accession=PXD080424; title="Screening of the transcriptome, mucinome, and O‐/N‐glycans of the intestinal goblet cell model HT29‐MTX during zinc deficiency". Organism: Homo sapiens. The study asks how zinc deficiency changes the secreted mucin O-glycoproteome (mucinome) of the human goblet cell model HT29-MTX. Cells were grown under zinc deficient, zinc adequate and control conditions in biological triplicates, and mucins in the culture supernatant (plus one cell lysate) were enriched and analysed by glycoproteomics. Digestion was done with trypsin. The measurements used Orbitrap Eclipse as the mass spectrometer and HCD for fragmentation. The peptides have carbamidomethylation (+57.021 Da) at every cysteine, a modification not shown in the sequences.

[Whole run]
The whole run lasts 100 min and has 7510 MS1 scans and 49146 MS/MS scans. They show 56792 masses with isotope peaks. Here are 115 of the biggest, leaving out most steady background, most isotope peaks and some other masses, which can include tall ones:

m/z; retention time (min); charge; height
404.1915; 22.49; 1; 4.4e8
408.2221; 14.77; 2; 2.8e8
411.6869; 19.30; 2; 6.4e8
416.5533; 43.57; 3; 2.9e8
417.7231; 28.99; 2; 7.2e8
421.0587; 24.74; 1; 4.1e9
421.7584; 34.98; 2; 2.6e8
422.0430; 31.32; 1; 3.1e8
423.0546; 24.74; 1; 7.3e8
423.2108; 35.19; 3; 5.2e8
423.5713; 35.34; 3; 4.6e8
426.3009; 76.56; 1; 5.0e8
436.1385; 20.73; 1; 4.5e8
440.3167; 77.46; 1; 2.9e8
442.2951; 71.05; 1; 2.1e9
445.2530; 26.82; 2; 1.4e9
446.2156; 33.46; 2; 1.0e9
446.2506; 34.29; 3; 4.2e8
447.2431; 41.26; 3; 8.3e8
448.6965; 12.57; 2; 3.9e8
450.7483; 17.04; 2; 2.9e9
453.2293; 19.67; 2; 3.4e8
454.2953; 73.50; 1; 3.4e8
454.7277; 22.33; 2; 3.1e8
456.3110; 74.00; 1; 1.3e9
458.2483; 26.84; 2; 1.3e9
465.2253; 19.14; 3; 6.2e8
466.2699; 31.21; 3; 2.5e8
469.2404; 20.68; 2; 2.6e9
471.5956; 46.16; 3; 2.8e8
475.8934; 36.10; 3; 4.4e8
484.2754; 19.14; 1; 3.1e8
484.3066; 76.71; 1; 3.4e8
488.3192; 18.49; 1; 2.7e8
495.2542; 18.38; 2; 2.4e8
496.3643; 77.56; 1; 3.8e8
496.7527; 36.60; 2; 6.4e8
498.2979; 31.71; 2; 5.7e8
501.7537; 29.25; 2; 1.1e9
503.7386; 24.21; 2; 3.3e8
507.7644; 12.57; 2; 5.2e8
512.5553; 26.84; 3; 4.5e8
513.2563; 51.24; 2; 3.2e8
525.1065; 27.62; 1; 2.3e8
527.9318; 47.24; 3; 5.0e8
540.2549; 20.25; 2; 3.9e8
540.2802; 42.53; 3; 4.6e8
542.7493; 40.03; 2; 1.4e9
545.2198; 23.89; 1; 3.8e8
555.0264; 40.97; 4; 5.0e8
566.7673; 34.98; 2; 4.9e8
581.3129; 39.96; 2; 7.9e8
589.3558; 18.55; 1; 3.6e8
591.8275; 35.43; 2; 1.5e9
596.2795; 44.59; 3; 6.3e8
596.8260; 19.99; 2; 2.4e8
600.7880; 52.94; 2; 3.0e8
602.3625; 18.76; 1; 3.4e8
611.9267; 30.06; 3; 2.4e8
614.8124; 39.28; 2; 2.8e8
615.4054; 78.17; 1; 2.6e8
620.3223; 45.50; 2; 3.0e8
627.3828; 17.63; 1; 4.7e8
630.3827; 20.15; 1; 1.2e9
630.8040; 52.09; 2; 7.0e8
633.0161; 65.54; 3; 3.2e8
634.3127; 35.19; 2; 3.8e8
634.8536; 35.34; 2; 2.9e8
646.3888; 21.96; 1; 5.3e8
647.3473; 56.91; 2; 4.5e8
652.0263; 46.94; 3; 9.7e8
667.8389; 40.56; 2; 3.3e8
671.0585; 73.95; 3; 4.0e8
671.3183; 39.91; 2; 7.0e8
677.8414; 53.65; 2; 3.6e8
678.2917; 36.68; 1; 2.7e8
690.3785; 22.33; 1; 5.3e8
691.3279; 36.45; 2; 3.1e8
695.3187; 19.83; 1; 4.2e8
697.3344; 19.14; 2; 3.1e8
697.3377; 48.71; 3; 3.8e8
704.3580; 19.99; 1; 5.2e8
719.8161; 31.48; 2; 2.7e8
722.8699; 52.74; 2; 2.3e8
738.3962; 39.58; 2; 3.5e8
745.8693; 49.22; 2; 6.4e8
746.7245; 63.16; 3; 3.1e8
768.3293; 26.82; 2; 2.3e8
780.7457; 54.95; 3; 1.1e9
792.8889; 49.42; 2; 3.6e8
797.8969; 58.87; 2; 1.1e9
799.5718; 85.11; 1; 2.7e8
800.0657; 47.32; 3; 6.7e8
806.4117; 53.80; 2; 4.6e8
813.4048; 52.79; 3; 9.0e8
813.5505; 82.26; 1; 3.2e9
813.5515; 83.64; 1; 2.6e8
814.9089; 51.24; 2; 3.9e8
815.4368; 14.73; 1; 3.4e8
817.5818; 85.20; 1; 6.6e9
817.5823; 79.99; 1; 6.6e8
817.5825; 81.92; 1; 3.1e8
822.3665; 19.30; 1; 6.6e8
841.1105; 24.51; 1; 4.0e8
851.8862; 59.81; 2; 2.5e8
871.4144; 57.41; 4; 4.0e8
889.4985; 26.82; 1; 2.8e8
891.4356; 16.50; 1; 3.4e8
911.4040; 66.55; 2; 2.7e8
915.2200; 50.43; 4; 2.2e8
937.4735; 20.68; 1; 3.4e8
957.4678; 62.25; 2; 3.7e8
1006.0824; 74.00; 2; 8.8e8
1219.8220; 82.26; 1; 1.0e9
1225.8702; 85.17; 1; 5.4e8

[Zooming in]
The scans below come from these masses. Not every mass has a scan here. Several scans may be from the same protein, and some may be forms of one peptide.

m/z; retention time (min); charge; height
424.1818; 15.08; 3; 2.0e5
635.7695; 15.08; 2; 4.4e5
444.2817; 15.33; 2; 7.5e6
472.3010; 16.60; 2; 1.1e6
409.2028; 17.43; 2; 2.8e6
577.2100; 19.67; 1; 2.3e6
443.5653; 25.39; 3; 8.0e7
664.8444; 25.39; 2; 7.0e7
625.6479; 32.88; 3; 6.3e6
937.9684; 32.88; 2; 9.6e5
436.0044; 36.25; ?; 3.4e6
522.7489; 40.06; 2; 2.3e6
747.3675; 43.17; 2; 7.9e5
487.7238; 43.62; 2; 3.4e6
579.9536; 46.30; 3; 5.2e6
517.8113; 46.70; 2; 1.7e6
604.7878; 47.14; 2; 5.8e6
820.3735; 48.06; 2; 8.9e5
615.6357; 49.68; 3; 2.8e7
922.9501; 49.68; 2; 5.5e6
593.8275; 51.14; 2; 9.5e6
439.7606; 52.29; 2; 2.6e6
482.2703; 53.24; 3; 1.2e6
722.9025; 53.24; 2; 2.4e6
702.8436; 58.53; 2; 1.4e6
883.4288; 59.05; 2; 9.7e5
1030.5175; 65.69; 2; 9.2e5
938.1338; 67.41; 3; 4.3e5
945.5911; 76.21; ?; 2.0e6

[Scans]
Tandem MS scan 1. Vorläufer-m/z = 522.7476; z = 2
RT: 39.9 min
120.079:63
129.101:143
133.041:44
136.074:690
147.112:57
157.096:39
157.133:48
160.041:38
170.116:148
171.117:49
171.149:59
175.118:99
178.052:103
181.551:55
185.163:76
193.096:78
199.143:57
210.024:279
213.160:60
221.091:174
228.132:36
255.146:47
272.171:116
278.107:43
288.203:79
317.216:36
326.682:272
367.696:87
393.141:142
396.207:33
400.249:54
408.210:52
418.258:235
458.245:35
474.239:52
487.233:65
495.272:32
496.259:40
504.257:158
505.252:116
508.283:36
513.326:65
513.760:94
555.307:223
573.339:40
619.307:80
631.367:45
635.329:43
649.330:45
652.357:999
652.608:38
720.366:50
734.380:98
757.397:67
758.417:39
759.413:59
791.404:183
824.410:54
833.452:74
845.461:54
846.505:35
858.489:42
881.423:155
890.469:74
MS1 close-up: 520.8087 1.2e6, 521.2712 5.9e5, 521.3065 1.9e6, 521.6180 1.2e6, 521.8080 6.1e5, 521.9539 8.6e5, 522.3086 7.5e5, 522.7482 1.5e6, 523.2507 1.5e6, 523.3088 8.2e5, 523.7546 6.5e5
Interpreted peaks: y1 (175.118), y2 (272.171), y3 (458.245), y4 (555.307), y5 (652.357), y5^2+ (326.682), y7 (824.410), y8 (881.423), b2 (221.091), b4 (393.141), y2-NH3 (255.146), y5-NH3 (635.329), a2 (193.096), imm Y (136.074)
Best match: YGGDPPWPR
How sure: almost certain, 99%

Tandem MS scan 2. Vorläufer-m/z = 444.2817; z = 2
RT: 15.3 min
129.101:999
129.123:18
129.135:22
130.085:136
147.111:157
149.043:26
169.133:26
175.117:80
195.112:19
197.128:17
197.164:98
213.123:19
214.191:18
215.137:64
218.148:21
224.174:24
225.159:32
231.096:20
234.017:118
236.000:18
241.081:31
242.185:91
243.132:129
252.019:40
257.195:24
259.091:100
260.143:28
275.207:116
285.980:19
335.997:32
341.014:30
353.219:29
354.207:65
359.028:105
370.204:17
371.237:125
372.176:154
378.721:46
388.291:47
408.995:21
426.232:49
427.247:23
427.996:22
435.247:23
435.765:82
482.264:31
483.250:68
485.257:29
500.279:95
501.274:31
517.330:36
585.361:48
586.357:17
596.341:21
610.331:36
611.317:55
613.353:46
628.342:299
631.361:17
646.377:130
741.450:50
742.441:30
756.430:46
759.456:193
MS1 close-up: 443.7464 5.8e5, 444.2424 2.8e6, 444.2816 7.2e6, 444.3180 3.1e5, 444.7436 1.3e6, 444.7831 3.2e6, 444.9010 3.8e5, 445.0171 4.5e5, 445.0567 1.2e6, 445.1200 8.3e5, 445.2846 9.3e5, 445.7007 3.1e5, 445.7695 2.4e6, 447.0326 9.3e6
Interpreted peaks: y1 (147.111), y2 (275.207), y3 (388.291), y4 (517.330), y5 (646.377), y6 (759.456), b2 (242.185), b4 (500.279), b5 (613.353), b6 (741.450), y1-H2O (129.101), y1-NH3 (130.085), y2-H2O (257.195), y6-NH3 (742.441), b2-H2O (224.174), b2-NH3 (225.159), b3-H2O (353.219), b3-NH3 (354.207), b4-H2O (482.264), b4-NH3 (483.250), a2 (214.191), a5 (585.361), precursor-NH3^2+ (435.765), LEE internal (372.176), LEEI internal (485.257)
Best match: KLEEIKK
How sure: less likely, 35%
Alternatives: KLEELKK [less likely, 30%]; KIEELKK [less likely, 30%]

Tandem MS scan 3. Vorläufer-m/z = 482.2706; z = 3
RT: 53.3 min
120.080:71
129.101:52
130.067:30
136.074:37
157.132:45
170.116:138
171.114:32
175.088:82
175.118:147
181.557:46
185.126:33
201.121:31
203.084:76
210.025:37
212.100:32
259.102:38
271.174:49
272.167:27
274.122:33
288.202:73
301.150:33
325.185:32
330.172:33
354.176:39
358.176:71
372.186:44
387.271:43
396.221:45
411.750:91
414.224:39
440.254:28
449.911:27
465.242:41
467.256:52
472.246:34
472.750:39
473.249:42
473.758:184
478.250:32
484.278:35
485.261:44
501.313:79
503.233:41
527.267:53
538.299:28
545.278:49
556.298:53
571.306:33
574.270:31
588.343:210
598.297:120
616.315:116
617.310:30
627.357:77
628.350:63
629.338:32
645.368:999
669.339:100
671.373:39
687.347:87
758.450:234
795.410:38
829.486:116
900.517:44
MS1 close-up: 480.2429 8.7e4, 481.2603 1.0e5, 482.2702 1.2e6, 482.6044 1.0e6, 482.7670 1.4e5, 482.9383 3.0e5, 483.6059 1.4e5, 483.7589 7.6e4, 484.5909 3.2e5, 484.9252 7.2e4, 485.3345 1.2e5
Interpreted peaks: y1 (175.118), y2 (288.202), y3 (387.271), y4 (501.313), y5 (588.343), y6 (645.368), y7 (758.450), y8 (829.486), y9 (900.517), b2 (203.084), b6 (545.278), b7 (616.315), b8 (687.347), y2-NH3 (271.174), y6-H2O (627.357), y6-NH3 (628.350), b6-H2O (527.267), b7-H2O (598.297), b8-H2O (669.339), a2 (175.088), AL-CO internal (157.132), LG internal (171.114), AL internal (185.126), GSN internal (259.102), SNV internal (301.150), LGSN internal (372.186)
Best match: MALGTAAALGSNVIR
How sure: almost certain, 99%

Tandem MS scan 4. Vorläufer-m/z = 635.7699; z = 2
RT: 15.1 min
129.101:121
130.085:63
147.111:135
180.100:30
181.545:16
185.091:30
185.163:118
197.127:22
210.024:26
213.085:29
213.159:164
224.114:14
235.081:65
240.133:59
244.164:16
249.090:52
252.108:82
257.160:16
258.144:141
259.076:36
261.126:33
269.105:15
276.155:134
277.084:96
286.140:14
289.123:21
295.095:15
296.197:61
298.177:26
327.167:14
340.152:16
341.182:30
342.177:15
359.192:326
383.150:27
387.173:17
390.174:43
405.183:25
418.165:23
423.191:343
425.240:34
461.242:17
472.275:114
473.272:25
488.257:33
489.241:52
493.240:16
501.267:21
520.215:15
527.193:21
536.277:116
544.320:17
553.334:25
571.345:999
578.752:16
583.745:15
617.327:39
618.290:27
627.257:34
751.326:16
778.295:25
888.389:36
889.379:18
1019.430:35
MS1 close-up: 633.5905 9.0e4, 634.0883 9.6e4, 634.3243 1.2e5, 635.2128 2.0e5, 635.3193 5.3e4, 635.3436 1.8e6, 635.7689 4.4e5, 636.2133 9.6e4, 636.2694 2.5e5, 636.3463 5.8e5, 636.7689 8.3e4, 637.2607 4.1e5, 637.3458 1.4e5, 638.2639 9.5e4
Interpreted peaks: y1 (147.111), y4 (493.240), y6 (751.326), y7 (888.389), y8 (1019.430), y9^2+ (578.752), b2 (252.108), b3 (383.150), b4 (520.215), b6 (778.295), y1-H2O (129.101), y1-NH3 (130.085), y2-H2O (257.160), y2-NH3 (258.144), b2-NH3 (235.081), a2 (224.114), precursor-NH3^2+ (627.257)
Best match: NHMHEEMSQK
How sure: almost certain, 99%

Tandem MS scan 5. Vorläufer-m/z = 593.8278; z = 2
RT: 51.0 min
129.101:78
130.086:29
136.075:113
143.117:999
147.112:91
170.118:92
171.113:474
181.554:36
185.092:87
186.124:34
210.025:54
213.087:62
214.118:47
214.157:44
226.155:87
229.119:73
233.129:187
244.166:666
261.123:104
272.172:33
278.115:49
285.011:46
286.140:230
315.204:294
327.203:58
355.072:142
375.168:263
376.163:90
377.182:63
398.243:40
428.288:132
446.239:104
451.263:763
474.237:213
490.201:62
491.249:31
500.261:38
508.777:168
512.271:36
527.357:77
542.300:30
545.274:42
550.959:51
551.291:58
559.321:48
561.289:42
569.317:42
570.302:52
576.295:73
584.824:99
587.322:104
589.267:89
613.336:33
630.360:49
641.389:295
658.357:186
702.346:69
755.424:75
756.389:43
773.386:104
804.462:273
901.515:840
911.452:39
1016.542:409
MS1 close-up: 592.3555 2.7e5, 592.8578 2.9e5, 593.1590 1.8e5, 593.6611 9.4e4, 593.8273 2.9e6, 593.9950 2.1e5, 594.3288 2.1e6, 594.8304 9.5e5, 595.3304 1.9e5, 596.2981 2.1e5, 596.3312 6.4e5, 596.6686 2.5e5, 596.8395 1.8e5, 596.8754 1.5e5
Interpreted peaks: y1 (147.112), y2 (244.166), y3 (315.204), y4 (428.288), y5 (527.357), y7 (804.462), y8 (901.515), y8^2+ (451.263), y9 (1016.542), y9^2+ (508.777), b2 (171.113), b3 (286.140), y1-H2O (129.101), y1-NH3 (130.086), y2-H2O (226.155), y9-NH3^2+ (500.261), a2 (143.117), precursor-H2O^2+ (584.824), DP-CO internal (185.092), NV-CO internal (186.124), DP internal (213.087), NV internal (214.118), LD internal (229.119), PY-CO internal (233.129), PY internal (261.123), YN internal (278.115), NVL internal (327.203), PYN internal (375.168), YNV internal (377.182), NVLA internal (398.243), PYNV internal (474.237), PYNVL internal (587.322), PYNVLA internal (658.357), imm Y (136.075)
Best match: GLDPYNVLAPK
How sure: almost certain, 99%

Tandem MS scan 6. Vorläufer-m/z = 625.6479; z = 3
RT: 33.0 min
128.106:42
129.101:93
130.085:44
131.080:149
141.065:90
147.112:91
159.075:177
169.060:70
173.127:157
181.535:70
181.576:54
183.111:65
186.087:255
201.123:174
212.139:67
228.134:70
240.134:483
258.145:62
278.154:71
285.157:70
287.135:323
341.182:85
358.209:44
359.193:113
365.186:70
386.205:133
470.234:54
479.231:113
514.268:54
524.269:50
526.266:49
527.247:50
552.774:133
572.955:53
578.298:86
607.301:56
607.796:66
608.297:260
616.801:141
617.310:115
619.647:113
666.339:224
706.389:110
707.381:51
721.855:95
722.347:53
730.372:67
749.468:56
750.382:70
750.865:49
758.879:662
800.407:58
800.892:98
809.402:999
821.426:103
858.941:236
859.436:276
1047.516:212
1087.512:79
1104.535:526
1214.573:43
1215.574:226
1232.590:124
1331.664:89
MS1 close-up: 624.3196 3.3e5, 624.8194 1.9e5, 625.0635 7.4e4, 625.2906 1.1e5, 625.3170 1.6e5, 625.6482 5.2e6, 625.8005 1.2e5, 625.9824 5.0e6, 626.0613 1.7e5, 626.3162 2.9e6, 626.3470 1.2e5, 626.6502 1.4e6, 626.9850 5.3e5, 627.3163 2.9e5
Interpreted peaks: y1 (147.112), y2 (278.154), y3 (365.186), y4 (479.231), y5 (578.298), y6 (706.389), y7 (821.426), y9 (1047.516), y9^2+ (524.269), y10 (1104.535), y10^2+ (552.774), y11 (1232.590), y11^2+ (616.801), y12 (1331.664), y12^2+ (666.339), y13^2+ (730.372), y14^2+ (758.879), y15^2+ (809.402), y16^2+ (858.941), y16^3+ (572.955), b2 (159.075), b3 (258.145), b4 (359.193), y1-H2O (129.101), y1-NH3 (130.085), y10-NH3 (1087.512), y11-H2O (1214.573), y11-NH3 (1215.574), y11-H2O^2+ (607.796), y11-NH3^2+ (608.297), y13-NH3^2+ (721.855), y15-H2O^2+ (800.407), y15-NH3^2+ (800.892), b2-H2O (141.065), b3-H2O (240.134), b4-H2O (341.182), b6-H2O (526.266), b6-NH3 (527.247), a2 (131.080), precursor-H2O^3+ (619.647), TV-CO internal (173.127), TV-H2O internal (183.111), GQ internal (186.087), TV internal (201.123), QV internal (228.134), GQV internal (285.157), TGQ internal (287.135), VTGQ internal (386.205), y16^2+ isotope (859.436)
Best match: GTVTGQVQGPEDKVNSMK
How sure: almost certain, 99%

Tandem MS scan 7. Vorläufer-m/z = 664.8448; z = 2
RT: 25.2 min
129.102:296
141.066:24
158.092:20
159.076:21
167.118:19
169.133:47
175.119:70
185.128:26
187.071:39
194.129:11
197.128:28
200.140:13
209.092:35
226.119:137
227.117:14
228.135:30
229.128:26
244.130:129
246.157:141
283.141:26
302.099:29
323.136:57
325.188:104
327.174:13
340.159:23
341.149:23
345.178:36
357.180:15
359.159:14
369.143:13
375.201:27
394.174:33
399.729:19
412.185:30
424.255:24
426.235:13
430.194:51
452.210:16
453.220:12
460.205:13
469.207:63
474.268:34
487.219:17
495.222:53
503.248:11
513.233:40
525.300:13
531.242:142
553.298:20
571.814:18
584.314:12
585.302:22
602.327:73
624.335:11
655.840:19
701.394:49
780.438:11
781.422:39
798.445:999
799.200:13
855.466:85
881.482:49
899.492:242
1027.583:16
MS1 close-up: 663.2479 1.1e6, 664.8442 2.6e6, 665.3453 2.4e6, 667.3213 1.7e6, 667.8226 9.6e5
Interpreted peaks: y1 (175.119), y2 (246.157), y8 (899.492), b2 (159.076), b4 (359.159), b5 (430.194), b6 (487.219), y1-NH3 (158.092), y2-NH3 (229.128), b2-H2O (141.066), b4-H2O (341.149), b5-H2O (412.185), b6-H2O (469.207), precursor-H2O^2+ (655.840)
Best match: SAAEAGGVFHRAR
How sure: almost certain, 99%

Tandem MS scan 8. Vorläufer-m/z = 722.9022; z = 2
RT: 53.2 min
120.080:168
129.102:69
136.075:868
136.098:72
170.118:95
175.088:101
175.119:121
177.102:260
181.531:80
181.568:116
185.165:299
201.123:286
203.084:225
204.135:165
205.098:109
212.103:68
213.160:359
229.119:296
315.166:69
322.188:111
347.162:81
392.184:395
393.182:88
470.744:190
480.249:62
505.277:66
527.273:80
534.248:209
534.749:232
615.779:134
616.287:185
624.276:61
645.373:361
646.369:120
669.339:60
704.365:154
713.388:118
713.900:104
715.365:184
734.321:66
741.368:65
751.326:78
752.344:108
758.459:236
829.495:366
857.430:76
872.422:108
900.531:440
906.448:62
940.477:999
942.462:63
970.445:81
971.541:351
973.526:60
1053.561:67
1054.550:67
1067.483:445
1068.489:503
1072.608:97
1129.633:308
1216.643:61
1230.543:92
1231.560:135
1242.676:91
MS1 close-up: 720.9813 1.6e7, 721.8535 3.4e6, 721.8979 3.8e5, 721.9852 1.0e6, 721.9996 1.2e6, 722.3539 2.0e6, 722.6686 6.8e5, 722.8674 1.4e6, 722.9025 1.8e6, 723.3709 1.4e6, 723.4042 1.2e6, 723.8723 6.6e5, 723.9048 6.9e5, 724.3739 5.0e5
The same neutral mass as scan 3, at another charge and at about the same time. Recurring here: scan 3's b2, y1, y6, y7, y8 and y9.
Interpreted peaks: y1 (175.119), y6 (645.373), y7 (758.459), y8 (829.495), y9 (900.531), y11 (1072.608), y12 (1129.633), b2 (203.084), b6-H2O (527.273), b8-H2O (669.339), a2 (175.088), precursor-H2O^2+ (713.900), TAAA internal (315.166)
Best match: MALGTAAALGSNVIR
How sure: almost certain, 99%

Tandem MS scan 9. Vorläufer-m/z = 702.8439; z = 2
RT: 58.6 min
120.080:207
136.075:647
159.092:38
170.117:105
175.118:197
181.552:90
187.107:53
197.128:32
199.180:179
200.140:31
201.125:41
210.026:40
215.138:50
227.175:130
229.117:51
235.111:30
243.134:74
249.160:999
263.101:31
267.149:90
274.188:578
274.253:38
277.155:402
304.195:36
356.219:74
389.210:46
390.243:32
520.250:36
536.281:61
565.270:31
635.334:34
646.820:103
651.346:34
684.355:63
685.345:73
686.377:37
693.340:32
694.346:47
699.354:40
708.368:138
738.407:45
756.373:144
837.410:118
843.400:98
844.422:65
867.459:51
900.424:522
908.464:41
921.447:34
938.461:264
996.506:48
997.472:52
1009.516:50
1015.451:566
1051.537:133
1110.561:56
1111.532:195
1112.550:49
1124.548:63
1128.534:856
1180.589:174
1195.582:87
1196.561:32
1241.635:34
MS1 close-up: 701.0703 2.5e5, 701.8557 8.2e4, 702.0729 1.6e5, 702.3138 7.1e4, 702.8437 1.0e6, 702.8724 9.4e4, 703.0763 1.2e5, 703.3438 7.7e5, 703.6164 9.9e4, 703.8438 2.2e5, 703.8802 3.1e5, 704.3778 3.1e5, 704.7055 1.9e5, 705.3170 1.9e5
Interpreted peaks: y1 (175.118), y2 (274.188), y3 (389.210), y4 (536.281), y5 (699.354), y6 (756.373), y7 (843.400), y8 (900.424), y9 (1015.451), y10 (1128.534), y11 (1241.635), b2 (277.155), b3 (390.243), a2 (249.160), IL-CO internal (199.180), LD-CO internal (201.125), IL internal (227.175), LD internal (229.117), FD internal (263.101), imm F (120.080), imm Y (136.075)
Best match: YILDGSGYFDVR
How sure: almost certain, 99%
Probably mixed in: LPADTCLLEFAR (2+, m/z 703.36): y7 (908.464), y8 (1009.516), y9 (1124.548), y10 (1195.582)

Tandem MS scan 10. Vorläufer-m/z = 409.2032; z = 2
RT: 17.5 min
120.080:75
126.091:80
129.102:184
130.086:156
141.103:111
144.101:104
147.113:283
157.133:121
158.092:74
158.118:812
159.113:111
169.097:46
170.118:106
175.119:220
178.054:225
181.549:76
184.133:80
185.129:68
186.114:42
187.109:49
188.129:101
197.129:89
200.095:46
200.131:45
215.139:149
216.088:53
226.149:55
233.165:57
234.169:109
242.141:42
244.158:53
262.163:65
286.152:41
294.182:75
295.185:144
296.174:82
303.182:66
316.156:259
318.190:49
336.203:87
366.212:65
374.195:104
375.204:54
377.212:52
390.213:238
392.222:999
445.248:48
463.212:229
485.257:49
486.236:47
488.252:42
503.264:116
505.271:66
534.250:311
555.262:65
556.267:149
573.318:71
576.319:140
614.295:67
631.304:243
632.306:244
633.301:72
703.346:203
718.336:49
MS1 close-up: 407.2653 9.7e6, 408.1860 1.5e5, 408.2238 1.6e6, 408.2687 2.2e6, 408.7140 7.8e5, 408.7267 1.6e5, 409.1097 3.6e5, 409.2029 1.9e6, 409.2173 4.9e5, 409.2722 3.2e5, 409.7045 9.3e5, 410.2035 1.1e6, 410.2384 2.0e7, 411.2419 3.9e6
Interpreted peaks: y1 (175.119), y3 (303.182), y4 (463.212), y5 (534.250), y6 (631.304), y6^2+ (316.156), y7 (718.336), b2 (187.109), y1-NH3 (158.092), y3-NH3 (286.152), b2-H2O (169.097), a2 (159.113)
Best match: VSPACAGR
How sure: almost certain, 99%

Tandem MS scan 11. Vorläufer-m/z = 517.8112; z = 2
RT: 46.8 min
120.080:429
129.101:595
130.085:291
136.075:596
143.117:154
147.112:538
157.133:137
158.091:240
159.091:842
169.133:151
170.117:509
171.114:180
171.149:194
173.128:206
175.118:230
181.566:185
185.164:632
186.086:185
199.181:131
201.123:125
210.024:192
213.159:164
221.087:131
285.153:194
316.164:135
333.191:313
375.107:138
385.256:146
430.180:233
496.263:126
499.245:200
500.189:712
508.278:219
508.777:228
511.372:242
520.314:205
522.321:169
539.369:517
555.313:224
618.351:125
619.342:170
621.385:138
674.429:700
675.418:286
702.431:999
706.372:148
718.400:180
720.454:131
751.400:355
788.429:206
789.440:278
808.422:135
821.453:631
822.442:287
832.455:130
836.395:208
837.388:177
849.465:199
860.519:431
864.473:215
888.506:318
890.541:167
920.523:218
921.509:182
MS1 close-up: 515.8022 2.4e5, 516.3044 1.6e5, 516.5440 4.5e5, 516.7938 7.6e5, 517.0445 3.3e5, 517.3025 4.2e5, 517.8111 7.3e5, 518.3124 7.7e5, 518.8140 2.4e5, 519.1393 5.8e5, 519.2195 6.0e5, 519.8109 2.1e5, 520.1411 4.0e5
Interpreted peaks: y1 (147.112), y2 (333.191), y3 (496.263), b5 (539.369), b6 (702.431), b7 (888.506), y1-H2O (129.101), y1-NH3 (130.085), y2-NH3 (316.164), a5 (511.372), a7 (860.519), imm Y (136.075), imm W (159.091)
Best match: RLGVLYWK
How sure: highly likely, 90%

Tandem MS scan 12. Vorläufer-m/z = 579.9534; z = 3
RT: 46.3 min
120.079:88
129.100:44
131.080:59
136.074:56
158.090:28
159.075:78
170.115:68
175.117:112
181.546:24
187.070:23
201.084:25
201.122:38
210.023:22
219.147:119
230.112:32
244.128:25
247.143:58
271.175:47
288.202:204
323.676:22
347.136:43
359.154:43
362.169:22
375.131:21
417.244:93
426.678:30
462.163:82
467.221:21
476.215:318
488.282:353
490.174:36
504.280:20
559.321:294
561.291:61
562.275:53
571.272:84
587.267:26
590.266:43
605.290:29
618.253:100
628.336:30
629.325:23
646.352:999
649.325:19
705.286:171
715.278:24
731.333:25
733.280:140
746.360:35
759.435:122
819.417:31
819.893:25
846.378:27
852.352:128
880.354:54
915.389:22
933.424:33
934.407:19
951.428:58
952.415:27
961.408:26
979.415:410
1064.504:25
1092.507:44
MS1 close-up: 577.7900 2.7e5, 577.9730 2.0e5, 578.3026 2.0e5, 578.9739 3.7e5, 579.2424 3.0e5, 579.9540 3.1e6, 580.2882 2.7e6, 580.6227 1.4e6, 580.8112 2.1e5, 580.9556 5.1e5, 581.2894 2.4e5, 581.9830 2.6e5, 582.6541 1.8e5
Interpreted peaks: y1 (175.117), y2 (288.202), y3 (417.244), y4 (488.282), y5 (559.321), y6 (646.352), y6^2+ (323.676), y7 (759.435), y14^2+ (746.360), y15^2+ (819.893), b2 (247.143), b3 (362.169), b5 (605.290), b9 (979.415), b10 (1092.507), b11^2+ (590.266), y1-NH3 (158.090), y2-NH3 (271.175), y6-H2O (628.336), y6-NH3 (629.325), b9-H2O (961.408), a2 (219.147), a10 (1064.504), SA-CO internal (131.080), SA internal (159.075), IS internal (201.122), SAA internal (230.112), DK internal (244.128), DKD internal (359.154), GN[-17.0265]GY internal (375.131), imm F (120.079), imm Y (136.074)
Best match: VFDKDGN[-17.0265]GYISAAELR
How sure: more likely than not, 70%

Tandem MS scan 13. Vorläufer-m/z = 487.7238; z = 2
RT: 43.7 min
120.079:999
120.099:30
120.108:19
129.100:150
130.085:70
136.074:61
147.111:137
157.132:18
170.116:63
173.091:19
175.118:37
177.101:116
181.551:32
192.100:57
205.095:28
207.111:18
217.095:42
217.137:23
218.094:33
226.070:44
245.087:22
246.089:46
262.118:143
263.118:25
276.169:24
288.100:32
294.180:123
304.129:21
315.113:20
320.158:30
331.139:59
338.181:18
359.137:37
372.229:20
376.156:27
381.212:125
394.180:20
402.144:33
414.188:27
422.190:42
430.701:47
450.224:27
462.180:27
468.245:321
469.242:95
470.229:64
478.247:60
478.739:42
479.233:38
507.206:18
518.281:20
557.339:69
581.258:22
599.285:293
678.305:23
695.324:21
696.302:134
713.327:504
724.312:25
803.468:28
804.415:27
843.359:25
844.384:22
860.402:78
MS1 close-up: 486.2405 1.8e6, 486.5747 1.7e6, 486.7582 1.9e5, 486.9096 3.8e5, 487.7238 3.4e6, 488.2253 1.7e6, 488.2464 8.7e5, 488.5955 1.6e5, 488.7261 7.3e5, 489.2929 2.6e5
Interpreted peaks: y1 (147.111), y2 (294.180), y3 (381.212), y4 (468.245), y5 (599.285), y6 (713.327), y7 (860.402), y7^2+ (430.701), b3 (262.118), b4 (376.156), b5 (507.206), y1-H2O (129.100), y1-NH3 (130.085), y2-H2O (276.169), y6-H2O (695.324), y6-NH3 (696.302), y7-NH3 (843.359), y7-NH3^2+ (422.190), b4-NH3 (359.137), GF-CO internal (177.101), GF internal (205.095), NM-CO internal (218.094), NM internal (246.089), imm F (120.079)
Best match: GGFNMSSFK
How sure: almost certain, 99%

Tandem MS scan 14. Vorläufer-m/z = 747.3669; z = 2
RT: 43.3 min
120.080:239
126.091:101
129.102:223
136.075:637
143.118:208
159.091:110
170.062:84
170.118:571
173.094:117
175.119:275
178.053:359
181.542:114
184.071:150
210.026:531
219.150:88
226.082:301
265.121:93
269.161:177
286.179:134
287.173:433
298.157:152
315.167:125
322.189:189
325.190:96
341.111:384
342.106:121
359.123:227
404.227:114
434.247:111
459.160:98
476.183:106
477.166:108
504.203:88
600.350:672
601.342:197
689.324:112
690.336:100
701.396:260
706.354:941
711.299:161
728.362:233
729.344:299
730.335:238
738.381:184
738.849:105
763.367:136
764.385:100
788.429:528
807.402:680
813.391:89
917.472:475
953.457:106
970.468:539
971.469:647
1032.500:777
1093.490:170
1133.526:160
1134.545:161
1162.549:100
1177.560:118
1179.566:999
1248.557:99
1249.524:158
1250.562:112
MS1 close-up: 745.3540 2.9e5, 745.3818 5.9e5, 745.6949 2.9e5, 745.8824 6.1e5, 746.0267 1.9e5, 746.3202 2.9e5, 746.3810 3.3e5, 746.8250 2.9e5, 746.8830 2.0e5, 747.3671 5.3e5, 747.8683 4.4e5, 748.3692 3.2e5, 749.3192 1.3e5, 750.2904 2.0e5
Interpreted peaks: y1 (175.119), y3 (404.227), y5 (600.350), y6 (701.396), y7 (788.429), y8 (917.472), y9 (1032.500), y10 (1179.566), b4 (315.167), y10-NH3 (1162.549), b3-H2O (184.071), a4 (287.173), precursor-NH3^2+ (738.849), PVQ internal (325.190), imm F (120.080)
Best match: GSGIFDESTPVQTR
How sure: almost certain, 99%
Probably mixed in: ENDYYTPTGEFR (2+, m/z 746.32): y2 (322.189), b3 (359.123), y6 (706.354), y7 (807.402), y8 (970.468), y9 (1133.526), y10 (1248.557)

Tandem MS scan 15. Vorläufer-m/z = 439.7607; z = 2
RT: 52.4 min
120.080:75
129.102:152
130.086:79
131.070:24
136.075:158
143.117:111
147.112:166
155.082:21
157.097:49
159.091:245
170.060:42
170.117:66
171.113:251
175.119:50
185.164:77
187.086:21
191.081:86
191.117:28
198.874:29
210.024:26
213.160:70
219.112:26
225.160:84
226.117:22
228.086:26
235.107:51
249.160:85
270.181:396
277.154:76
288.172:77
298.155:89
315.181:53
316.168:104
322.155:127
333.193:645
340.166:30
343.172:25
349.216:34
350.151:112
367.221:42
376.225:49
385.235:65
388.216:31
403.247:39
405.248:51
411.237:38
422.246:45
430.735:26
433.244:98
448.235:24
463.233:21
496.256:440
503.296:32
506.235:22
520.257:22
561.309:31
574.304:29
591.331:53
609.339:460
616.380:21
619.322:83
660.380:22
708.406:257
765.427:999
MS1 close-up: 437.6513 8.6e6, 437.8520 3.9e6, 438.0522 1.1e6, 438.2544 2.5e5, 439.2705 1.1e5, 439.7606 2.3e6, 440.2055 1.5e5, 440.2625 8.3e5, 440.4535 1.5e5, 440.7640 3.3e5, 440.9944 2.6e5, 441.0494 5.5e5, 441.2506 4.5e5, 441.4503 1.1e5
Relative to scan 11, the neutral mass is about 156.10 Da lighter. The peaks in common include that scan's y1, y2 and y3.
Interpreted peaks: y1 (147.112), y2 (333.193), y3 (496.256), y4 (609.339), y5 (708.406), y6 (765.427), b2 (171.113), b3 (270.181), y1-H2O (129.102), y1-NH3 (130.086), y2-H2O (315.181), y2-NH3 (316.168), y4-H2O (591.331), a2 (143.117), GV internal (157.097), VL-CO internal (185.164), VL internal (213.160), LY-CO internal (249.160), LY internal (277.154), YW-CO internal (322.155), YW internal (350.151), VLY internal (376.225), GVLY internal (433.244), LYW internal (463.233), imm Y (136.075), imm W (159.091)
Best match: LGVLYWK
How sure: almost certain, 99%

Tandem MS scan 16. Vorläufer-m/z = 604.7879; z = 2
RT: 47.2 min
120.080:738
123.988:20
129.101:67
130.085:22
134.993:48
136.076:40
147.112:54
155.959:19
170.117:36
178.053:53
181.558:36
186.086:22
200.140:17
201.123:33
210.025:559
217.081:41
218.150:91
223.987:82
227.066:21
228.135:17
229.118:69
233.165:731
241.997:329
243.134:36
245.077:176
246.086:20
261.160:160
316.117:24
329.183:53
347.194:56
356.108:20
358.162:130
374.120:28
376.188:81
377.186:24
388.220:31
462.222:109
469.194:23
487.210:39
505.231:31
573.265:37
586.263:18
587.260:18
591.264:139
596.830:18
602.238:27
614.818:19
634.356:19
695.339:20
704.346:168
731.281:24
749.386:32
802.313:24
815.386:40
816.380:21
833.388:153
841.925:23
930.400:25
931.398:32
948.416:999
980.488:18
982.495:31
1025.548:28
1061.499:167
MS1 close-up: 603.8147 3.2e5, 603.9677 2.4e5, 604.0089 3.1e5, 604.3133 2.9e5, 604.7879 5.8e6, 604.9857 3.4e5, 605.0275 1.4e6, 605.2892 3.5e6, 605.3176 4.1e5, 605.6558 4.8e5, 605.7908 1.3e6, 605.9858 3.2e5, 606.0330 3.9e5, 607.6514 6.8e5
Interpreted peaks: y1 (147.112), y2 (218.150), y3 (347.194), y4 (462.222), y5 (591.264), y6 (704.346), y7 (833.388), y8 (948.416), y9 (1061.499), b2 (261.160), b3 (376.188), b4 (505.231), y1-H2O (129.101), y1-NH3 (130.085), y2-H2O (200.140), y2-NH3 (201.123), y3-H2O (329.183), y7-H2O (815.386), y8-H2O (930.400), y8-NH3 (931.398), a2 (233.165), DE-CO internal (217.081), DE-H2O internal (227.066), LD internal (229.118), EL internal (243.134), DE internal (245.077), DEA internal (316.117), EDE-H2O internal (356.108), LDE internal (358.162), EDE internal (374.120), imm F (120.080)
Best match: FLDELEDEAK
How sure: almost certain, 99%

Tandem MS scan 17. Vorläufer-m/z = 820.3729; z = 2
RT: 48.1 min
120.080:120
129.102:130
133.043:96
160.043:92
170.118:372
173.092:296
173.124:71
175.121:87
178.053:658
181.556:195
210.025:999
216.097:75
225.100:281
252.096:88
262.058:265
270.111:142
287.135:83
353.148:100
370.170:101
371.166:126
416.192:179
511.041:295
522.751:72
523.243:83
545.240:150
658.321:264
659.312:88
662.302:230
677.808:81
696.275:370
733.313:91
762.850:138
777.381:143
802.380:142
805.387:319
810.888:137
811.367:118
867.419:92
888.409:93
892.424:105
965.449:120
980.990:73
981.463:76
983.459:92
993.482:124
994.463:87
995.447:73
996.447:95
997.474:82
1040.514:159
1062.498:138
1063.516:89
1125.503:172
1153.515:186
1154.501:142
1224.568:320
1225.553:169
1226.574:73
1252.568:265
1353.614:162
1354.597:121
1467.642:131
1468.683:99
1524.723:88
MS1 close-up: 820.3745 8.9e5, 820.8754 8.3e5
Interpreted peaks: y2 (173.092), y3 (287.135), y11 (1224.568), b4 (416.192), b5 (545.240), b6 (658.321), b7 (805.387), b8 (892.424), b9 (993.482), b10 (1153.515), b11 (1252.568), b12 (1353.614), b13 (1467.642), b14^2+ (762.850), y3-NH3 (270.111), y4-H2O (370.170), y4-NH3 (371.166), a10 (1125.503), precursor-H2O^2+ (811.367), imm F (120.080), imm C(cam) (133.043)
Best match: RGSDELFSTCVTNGP
How sure: almost certain, 99%

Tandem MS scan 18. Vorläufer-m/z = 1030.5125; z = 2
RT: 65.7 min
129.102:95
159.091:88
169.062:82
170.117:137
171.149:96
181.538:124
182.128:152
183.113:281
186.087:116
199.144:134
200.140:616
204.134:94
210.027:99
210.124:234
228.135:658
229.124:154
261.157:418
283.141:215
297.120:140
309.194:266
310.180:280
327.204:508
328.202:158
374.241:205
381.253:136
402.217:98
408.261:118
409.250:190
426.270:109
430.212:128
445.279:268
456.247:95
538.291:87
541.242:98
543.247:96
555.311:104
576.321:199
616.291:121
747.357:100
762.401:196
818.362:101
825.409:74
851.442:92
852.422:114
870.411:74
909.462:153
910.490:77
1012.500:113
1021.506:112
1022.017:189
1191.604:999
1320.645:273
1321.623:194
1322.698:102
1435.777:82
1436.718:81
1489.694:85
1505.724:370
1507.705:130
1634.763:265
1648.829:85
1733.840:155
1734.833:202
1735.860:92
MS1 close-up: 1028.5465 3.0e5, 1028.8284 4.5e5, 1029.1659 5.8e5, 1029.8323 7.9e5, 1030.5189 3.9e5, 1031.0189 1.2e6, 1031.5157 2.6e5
Interpreted peaks: y2 (204.134), y3 (261.157), y4 (374.241), y5 (445.279), y6 (576.321), y7 (762.401), y8 (909.462), y11 (1191.604), y12 (1320.645), y14 (1505.724), y15 (1634.763), y16 (1733.840), b2 (228.135), b3 (327.204), b4 (426.270), b5 (555.311), y1-H2O (129.102), b2-H2O (210.124), b3-H2O (309.194), b3-NH3 (310.180), b4-H2O (408.261), b4-NH3 (409.250), b5-NH3 (538.291), b8-NH3 (852.422), a2 (200.140), precursor-H2O^2+ (1021.506), precursor-NH3^2+ (1022.017), VV-CO internal (171.149), GQ internal (186.087), VV internal (199.144), PAN internal (283.141), PANF internal (430.212), PANFW internal (616.291), imm W (159.091), y16 isotope (1734.833)
Best match: QVVVEGQEPANFWMALGGK
How sure: highly likely, 90%

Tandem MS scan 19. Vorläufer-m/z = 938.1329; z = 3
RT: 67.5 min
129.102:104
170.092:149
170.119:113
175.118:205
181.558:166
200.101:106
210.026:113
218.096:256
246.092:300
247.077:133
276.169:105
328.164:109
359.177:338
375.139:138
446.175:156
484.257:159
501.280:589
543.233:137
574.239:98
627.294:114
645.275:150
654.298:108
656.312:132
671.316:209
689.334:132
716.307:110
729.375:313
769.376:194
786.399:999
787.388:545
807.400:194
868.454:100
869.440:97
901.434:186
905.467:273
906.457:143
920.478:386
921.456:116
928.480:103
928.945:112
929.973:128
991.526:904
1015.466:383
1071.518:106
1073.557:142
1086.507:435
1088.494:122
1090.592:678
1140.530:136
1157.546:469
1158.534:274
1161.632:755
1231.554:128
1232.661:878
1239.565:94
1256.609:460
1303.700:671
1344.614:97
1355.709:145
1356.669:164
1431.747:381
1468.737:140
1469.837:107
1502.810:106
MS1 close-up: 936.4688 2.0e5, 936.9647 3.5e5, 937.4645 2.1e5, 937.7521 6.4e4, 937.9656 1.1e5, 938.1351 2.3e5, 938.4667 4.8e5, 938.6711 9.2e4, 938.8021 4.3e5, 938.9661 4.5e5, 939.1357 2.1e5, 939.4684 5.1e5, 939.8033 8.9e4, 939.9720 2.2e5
Interpreted peaks: y1 (175.118), y2 (276.169), y4 (501.280), y6 (729.375), y7 (786.399), y8 (901.434), y9 (1015.466), y10 (1086.507), y11 (1157.546), y12 (1256.609), y14 (1468.737), b2 (246.092), b3 (359.177), b7 (689.334), b11 (1071.518), b12 (1231.554), b13 (1344.614), y4-NH3 (484.257), y7-NH3 (769.376), y11-NH3 (1140.530), y12-NH3 (1239.565), b7-H2O (671.316), a2 (218.096), PLDGCI internal (656.312)
Best match: NMITGTAPLDGCILVVAANDGPMPQTR
How sure: almost certain, 99%
Probably mixed in: DMAGAQAAAVALNEEFLR (2+, m/z 938.97): b2 (247.077), b5 (446.175), b8 (716.307), y6 (807.400), y8 (991.526), y9 (1090.592), y10 (1161.632), y11 (1232.661), y12 (1303.700), y14 (1502.810)

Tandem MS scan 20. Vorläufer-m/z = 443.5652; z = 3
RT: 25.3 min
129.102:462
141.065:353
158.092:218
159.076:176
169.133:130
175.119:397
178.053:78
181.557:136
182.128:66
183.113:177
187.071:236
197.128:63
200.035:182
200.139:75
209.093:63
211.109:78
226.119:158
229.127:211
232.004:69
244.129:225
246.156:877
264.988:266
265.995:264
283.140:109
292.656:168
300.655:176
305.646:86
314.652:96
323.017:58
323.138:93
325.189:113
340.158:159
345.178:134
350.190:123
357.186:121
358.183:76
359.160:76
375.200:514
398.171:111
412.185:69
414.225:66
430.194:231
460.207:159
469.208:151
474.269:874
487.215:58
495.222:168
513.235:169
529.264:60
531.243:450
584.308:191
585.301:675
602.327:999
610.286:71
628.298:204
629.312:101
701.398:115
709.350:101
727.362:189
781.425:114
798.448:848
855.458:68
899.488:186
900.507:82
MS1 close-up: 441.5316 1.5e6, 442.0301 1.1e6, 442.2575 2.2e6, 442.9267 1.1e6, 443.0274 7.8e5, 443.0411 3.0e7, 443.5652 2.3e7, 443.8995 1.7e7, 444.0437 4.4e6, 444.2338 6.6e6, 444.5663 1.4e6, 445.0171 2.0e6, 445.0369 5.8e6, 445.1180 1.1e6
Same neutral mass as scan 7, at another charge and at about the same time. The peaks in common include that scan's b2, b4, b5, b6, y1, y2 and y8.
Interpreted peaks: y1 (175.119), y2 (246.156), y8 (899.488), b2 (159.076), b4 (359.160), b5 (430.194), b6 (487.215), y1-NH3 (158.092), y2-NH3 (229.127), b2-H2O (141.065), b5-H2O (412.185), b6-H2O (469.208)
Best match: SAAEAGGVFHRAR
How sure: highly likely, 90%

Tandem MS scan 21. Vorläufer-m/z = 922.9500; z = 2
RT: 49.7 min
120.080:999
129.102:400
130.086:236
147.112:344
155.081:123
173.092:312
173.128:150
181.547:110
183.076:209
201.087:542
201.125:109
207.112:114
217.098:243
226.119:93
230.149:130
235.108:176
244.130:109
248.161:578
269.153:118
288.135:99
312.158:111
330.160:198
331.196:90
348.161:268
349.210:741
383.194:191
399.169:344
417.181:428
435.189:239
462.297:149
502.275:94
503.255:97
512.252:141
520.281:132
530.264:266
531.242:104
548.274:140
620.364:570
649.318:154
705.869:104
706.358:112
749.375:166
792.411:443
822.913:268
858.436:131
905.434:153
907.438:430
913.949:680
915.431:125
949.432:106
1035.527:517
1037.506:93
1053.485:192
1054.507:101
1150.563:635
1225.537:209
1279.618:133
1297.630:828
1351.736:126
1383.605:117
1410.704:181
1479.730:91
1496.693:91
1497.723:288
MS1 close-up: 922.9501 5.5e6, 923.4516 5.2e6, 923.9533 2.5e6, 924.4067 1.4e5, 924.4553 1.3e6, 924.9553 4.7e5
Interpreted peaks: y1 (147.112), y2 (248.161), y3 (349.210), y4 (462.297), y6 (620.364), y8 (792.411), y9 (907.438), y10 (1035.527), y11 (1150.563), y12 (1297.630), y12^2+ (649.318), y13 (1410.704), y13^2+ (705.869), y14 (1497.723), y14^2+ (749.375), y15^2+ (822.913), y16^2+ (858.436), b2 (201.087), b3 (348.161), b4 (435.189), b5 (548.274), b9 (1053.485), b11 (1225.537), b13 (1383.605), b14 (1496.693), y1-H2O (129.102), y1-NH3 (130.086), y2-H2O (230.149), y3-H2O (331.196), y12-H2O (1279.618), y14-H2O (1479.730), b2-H2O (183.076), b4-H2O (417.181), b5-H2O (530.264), a2 (173.092), a5 (520.281), precursor-H2O^2+ (913.949), SL-CO internal (173.128), SL internal (201.125), FS-CO internal (207.112), FS-H2O internal (217.098), FS internal (235.108), DK internal (244.130), imm F (120.080)
Best match: EAFSLFDKDGDGTITTK
How sure: almost certain, 99%

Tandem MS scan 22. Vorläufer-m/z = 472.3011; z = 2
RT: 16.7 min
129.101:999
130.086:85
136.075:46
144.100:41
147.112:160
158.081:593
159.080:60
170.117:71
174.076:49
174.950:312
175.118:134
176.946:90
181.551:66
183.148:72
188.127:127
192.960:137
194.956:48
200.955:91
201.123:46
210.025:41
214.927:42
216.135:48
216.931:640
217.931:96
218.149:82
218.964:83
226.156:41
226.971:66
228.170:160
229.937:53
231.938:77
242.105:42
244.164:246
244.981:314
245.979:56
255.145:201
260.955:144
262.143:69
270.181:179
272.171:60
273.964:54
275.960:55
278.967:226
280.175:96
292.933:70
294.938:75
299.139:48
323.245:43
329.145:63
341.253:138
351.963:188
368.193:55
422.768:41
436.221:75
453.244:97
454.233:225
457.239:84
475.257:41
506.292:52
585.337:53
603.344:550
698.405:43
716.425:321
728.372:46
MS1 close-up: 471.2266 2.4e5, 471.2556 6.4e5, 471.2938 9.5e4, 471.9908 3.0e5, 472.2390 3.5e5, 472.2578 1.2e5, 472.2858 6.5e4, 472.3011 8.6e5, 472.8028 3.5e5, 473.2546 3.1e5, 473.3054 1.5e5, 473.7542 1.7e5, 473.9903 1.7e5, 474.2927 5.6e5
Interpreted peaks: y1 (147.112), y5 (506.292), y6 (603.344), y7 (716.425), y8^2+ (422.768), b2 (228.170), b3 (341.253), y1-H2O (129.101), y1-NH3 (130.086), y6-H2O (585.337), b3-H2O (323.245)
Best match: VKLPSGSKK
How sure: almost certain, 99%

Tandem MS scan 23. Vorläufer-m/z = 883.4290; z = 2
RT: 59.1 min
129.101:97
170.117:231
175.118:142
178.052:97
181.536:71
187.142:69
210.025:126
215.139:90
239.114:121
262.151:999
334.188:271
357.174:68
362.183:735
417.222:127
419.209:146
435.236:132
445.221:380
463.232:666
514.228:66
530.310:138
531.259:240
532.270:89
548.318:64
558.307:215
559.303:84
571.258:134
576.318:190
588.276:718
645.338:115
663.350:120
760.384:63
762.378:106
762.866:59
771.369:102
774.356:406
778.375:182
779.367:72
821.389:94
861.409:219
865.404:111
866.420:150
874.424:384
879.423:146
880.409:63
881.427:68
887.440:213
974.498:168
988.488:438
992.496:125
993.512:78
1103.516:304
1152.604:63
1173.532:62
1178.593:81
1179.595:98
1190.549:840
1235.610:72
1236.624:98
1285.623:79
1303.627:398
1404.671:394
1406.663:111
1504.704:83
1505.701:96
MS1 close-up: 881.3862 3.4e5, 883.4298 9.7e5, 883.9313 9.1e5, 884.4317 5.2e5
Interpreted peaks: y1 (175.118), y2 (262.151), y5 (531.259), y6 (588.276), y7 (774.356), y8 (887.440), y9 (988.488), y10 (1103.516), y11 (1190.549), y12 (1303.627), y13 (1404.671), y14^2+ (771.369), b3 (362.183), b4 (463.232), b5 (576.318), b6 (663.350), b7 (778.375), b8 (879.423), b9 (992.496), b10 (1178.593), b11 (1235.610), b14 (1504.704), y5-NH3 (514.228), y11-NH3 (1173.532), y12-H2O (1285.623), y14-H2O^2+ (762.378), y14-NH3^2+ (762.866), b4-H2O (445.221), b5-H2O (558.307), b6-H2O (645.338), b8-H2O (861.409), b9-H2O (974.498), a3 (334.188), a4 (435.236), a5 (548.318), precursor-H2O^2+ (874.424), TL internal (215.139), HT internal (239.114), b10 isotope (1179.595), b11 isotope (1236.624), b14 isotope (1505.701)
Best match: [-17.0265]-QLHTLSDTLWGPGDSR
How sure: almost certain, 99%

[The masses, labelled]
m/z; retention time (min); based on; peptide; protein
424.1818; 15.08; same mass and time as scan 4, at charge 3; NHMHEEMSQK; ATP2A3
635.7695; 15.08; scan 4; NHMHEEMSQK; ATP2A3
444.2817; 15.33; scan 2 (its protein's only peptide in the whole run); KLEEIKK (I or L uncertain); CEP162 (or a close relative) (rests on one peptide)
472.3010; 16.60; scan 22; VKLPSGSKK; RPL8
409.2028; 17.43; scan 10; VSPACAGR; CA9
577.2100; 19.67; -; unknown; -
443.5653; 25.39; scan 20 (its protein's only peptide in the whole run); SAAEAGGVFHRAR; CPPED1 (rests on one peptide)
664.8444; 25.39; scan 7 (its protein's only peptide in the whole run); SAAEAGGVFHRAR; CPPED1 (rests on one peptide)
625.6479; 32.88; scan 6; GTVTGQVQGPEDKVNSMK; ACYP2
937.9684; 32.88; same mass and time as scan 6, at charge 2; GTVTGQVQGPEDKVNSMK; ACYP2
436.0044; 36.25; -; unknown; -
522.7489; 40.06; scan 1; YGGDPPWPR; CA9
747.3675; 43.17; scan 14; GSGIFDESTPVQTR; JPT2
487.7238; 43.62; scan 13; GGFNMSSFK; LGALS2
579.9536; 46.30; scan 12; VFDKDGN[-17.0265]GYISAAELR (uncertain); CALM1, if the peptide is right
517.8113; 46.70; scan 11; RLGVLYWK; ADI1
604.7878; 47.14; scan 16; FLDELEDEAK; COA3
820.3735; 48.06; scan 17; RGSDELFSTCVTNGP; PTBP1
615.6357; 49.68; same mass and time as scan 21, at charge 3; EAFSLFDKDGDGTITTK; CALM1
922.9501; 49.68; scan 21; EAFSLFDKDGDGTITTK; CALM1
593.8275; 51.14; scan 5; GLDPYNVLAPK; COX5B
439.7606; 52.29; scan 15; LGVLYWK; ADI1
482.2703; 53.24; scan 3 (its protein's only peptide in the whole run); MALGTAAALGSNVIR; MLPH (rests on one peptide)
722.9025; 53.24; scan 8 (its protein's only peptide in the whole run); MALGTAAALGSNVIR; MLPH (rests on one peptide)
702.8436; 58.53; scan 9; YILDGSGYFDVR; ADI1
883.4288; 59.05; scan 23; [-17.0265]-QLHTLSDTLWGPGDSR; CA9
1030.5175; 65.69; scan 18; QVVVEGQEPANFWMALGGK; VIL1
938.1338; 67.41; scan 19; NMITGTAPLDGCILVVAANDGPMPQTR; TUFM
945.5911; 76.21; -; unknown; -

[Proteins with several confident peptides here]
- Scans 1, 10 and 23: 3 peptides of Carbonic anhydrase 9 (CA9, Q16790). These scans cover residues 143-159 and 355-370 of its 459 residues.
- Scans 9, 11 and 15: 3 peptides of Acireductone dioxygenase (ADI1, Q9BV57). These scans cover residues 33-40 and 97-108 of its 179 residues.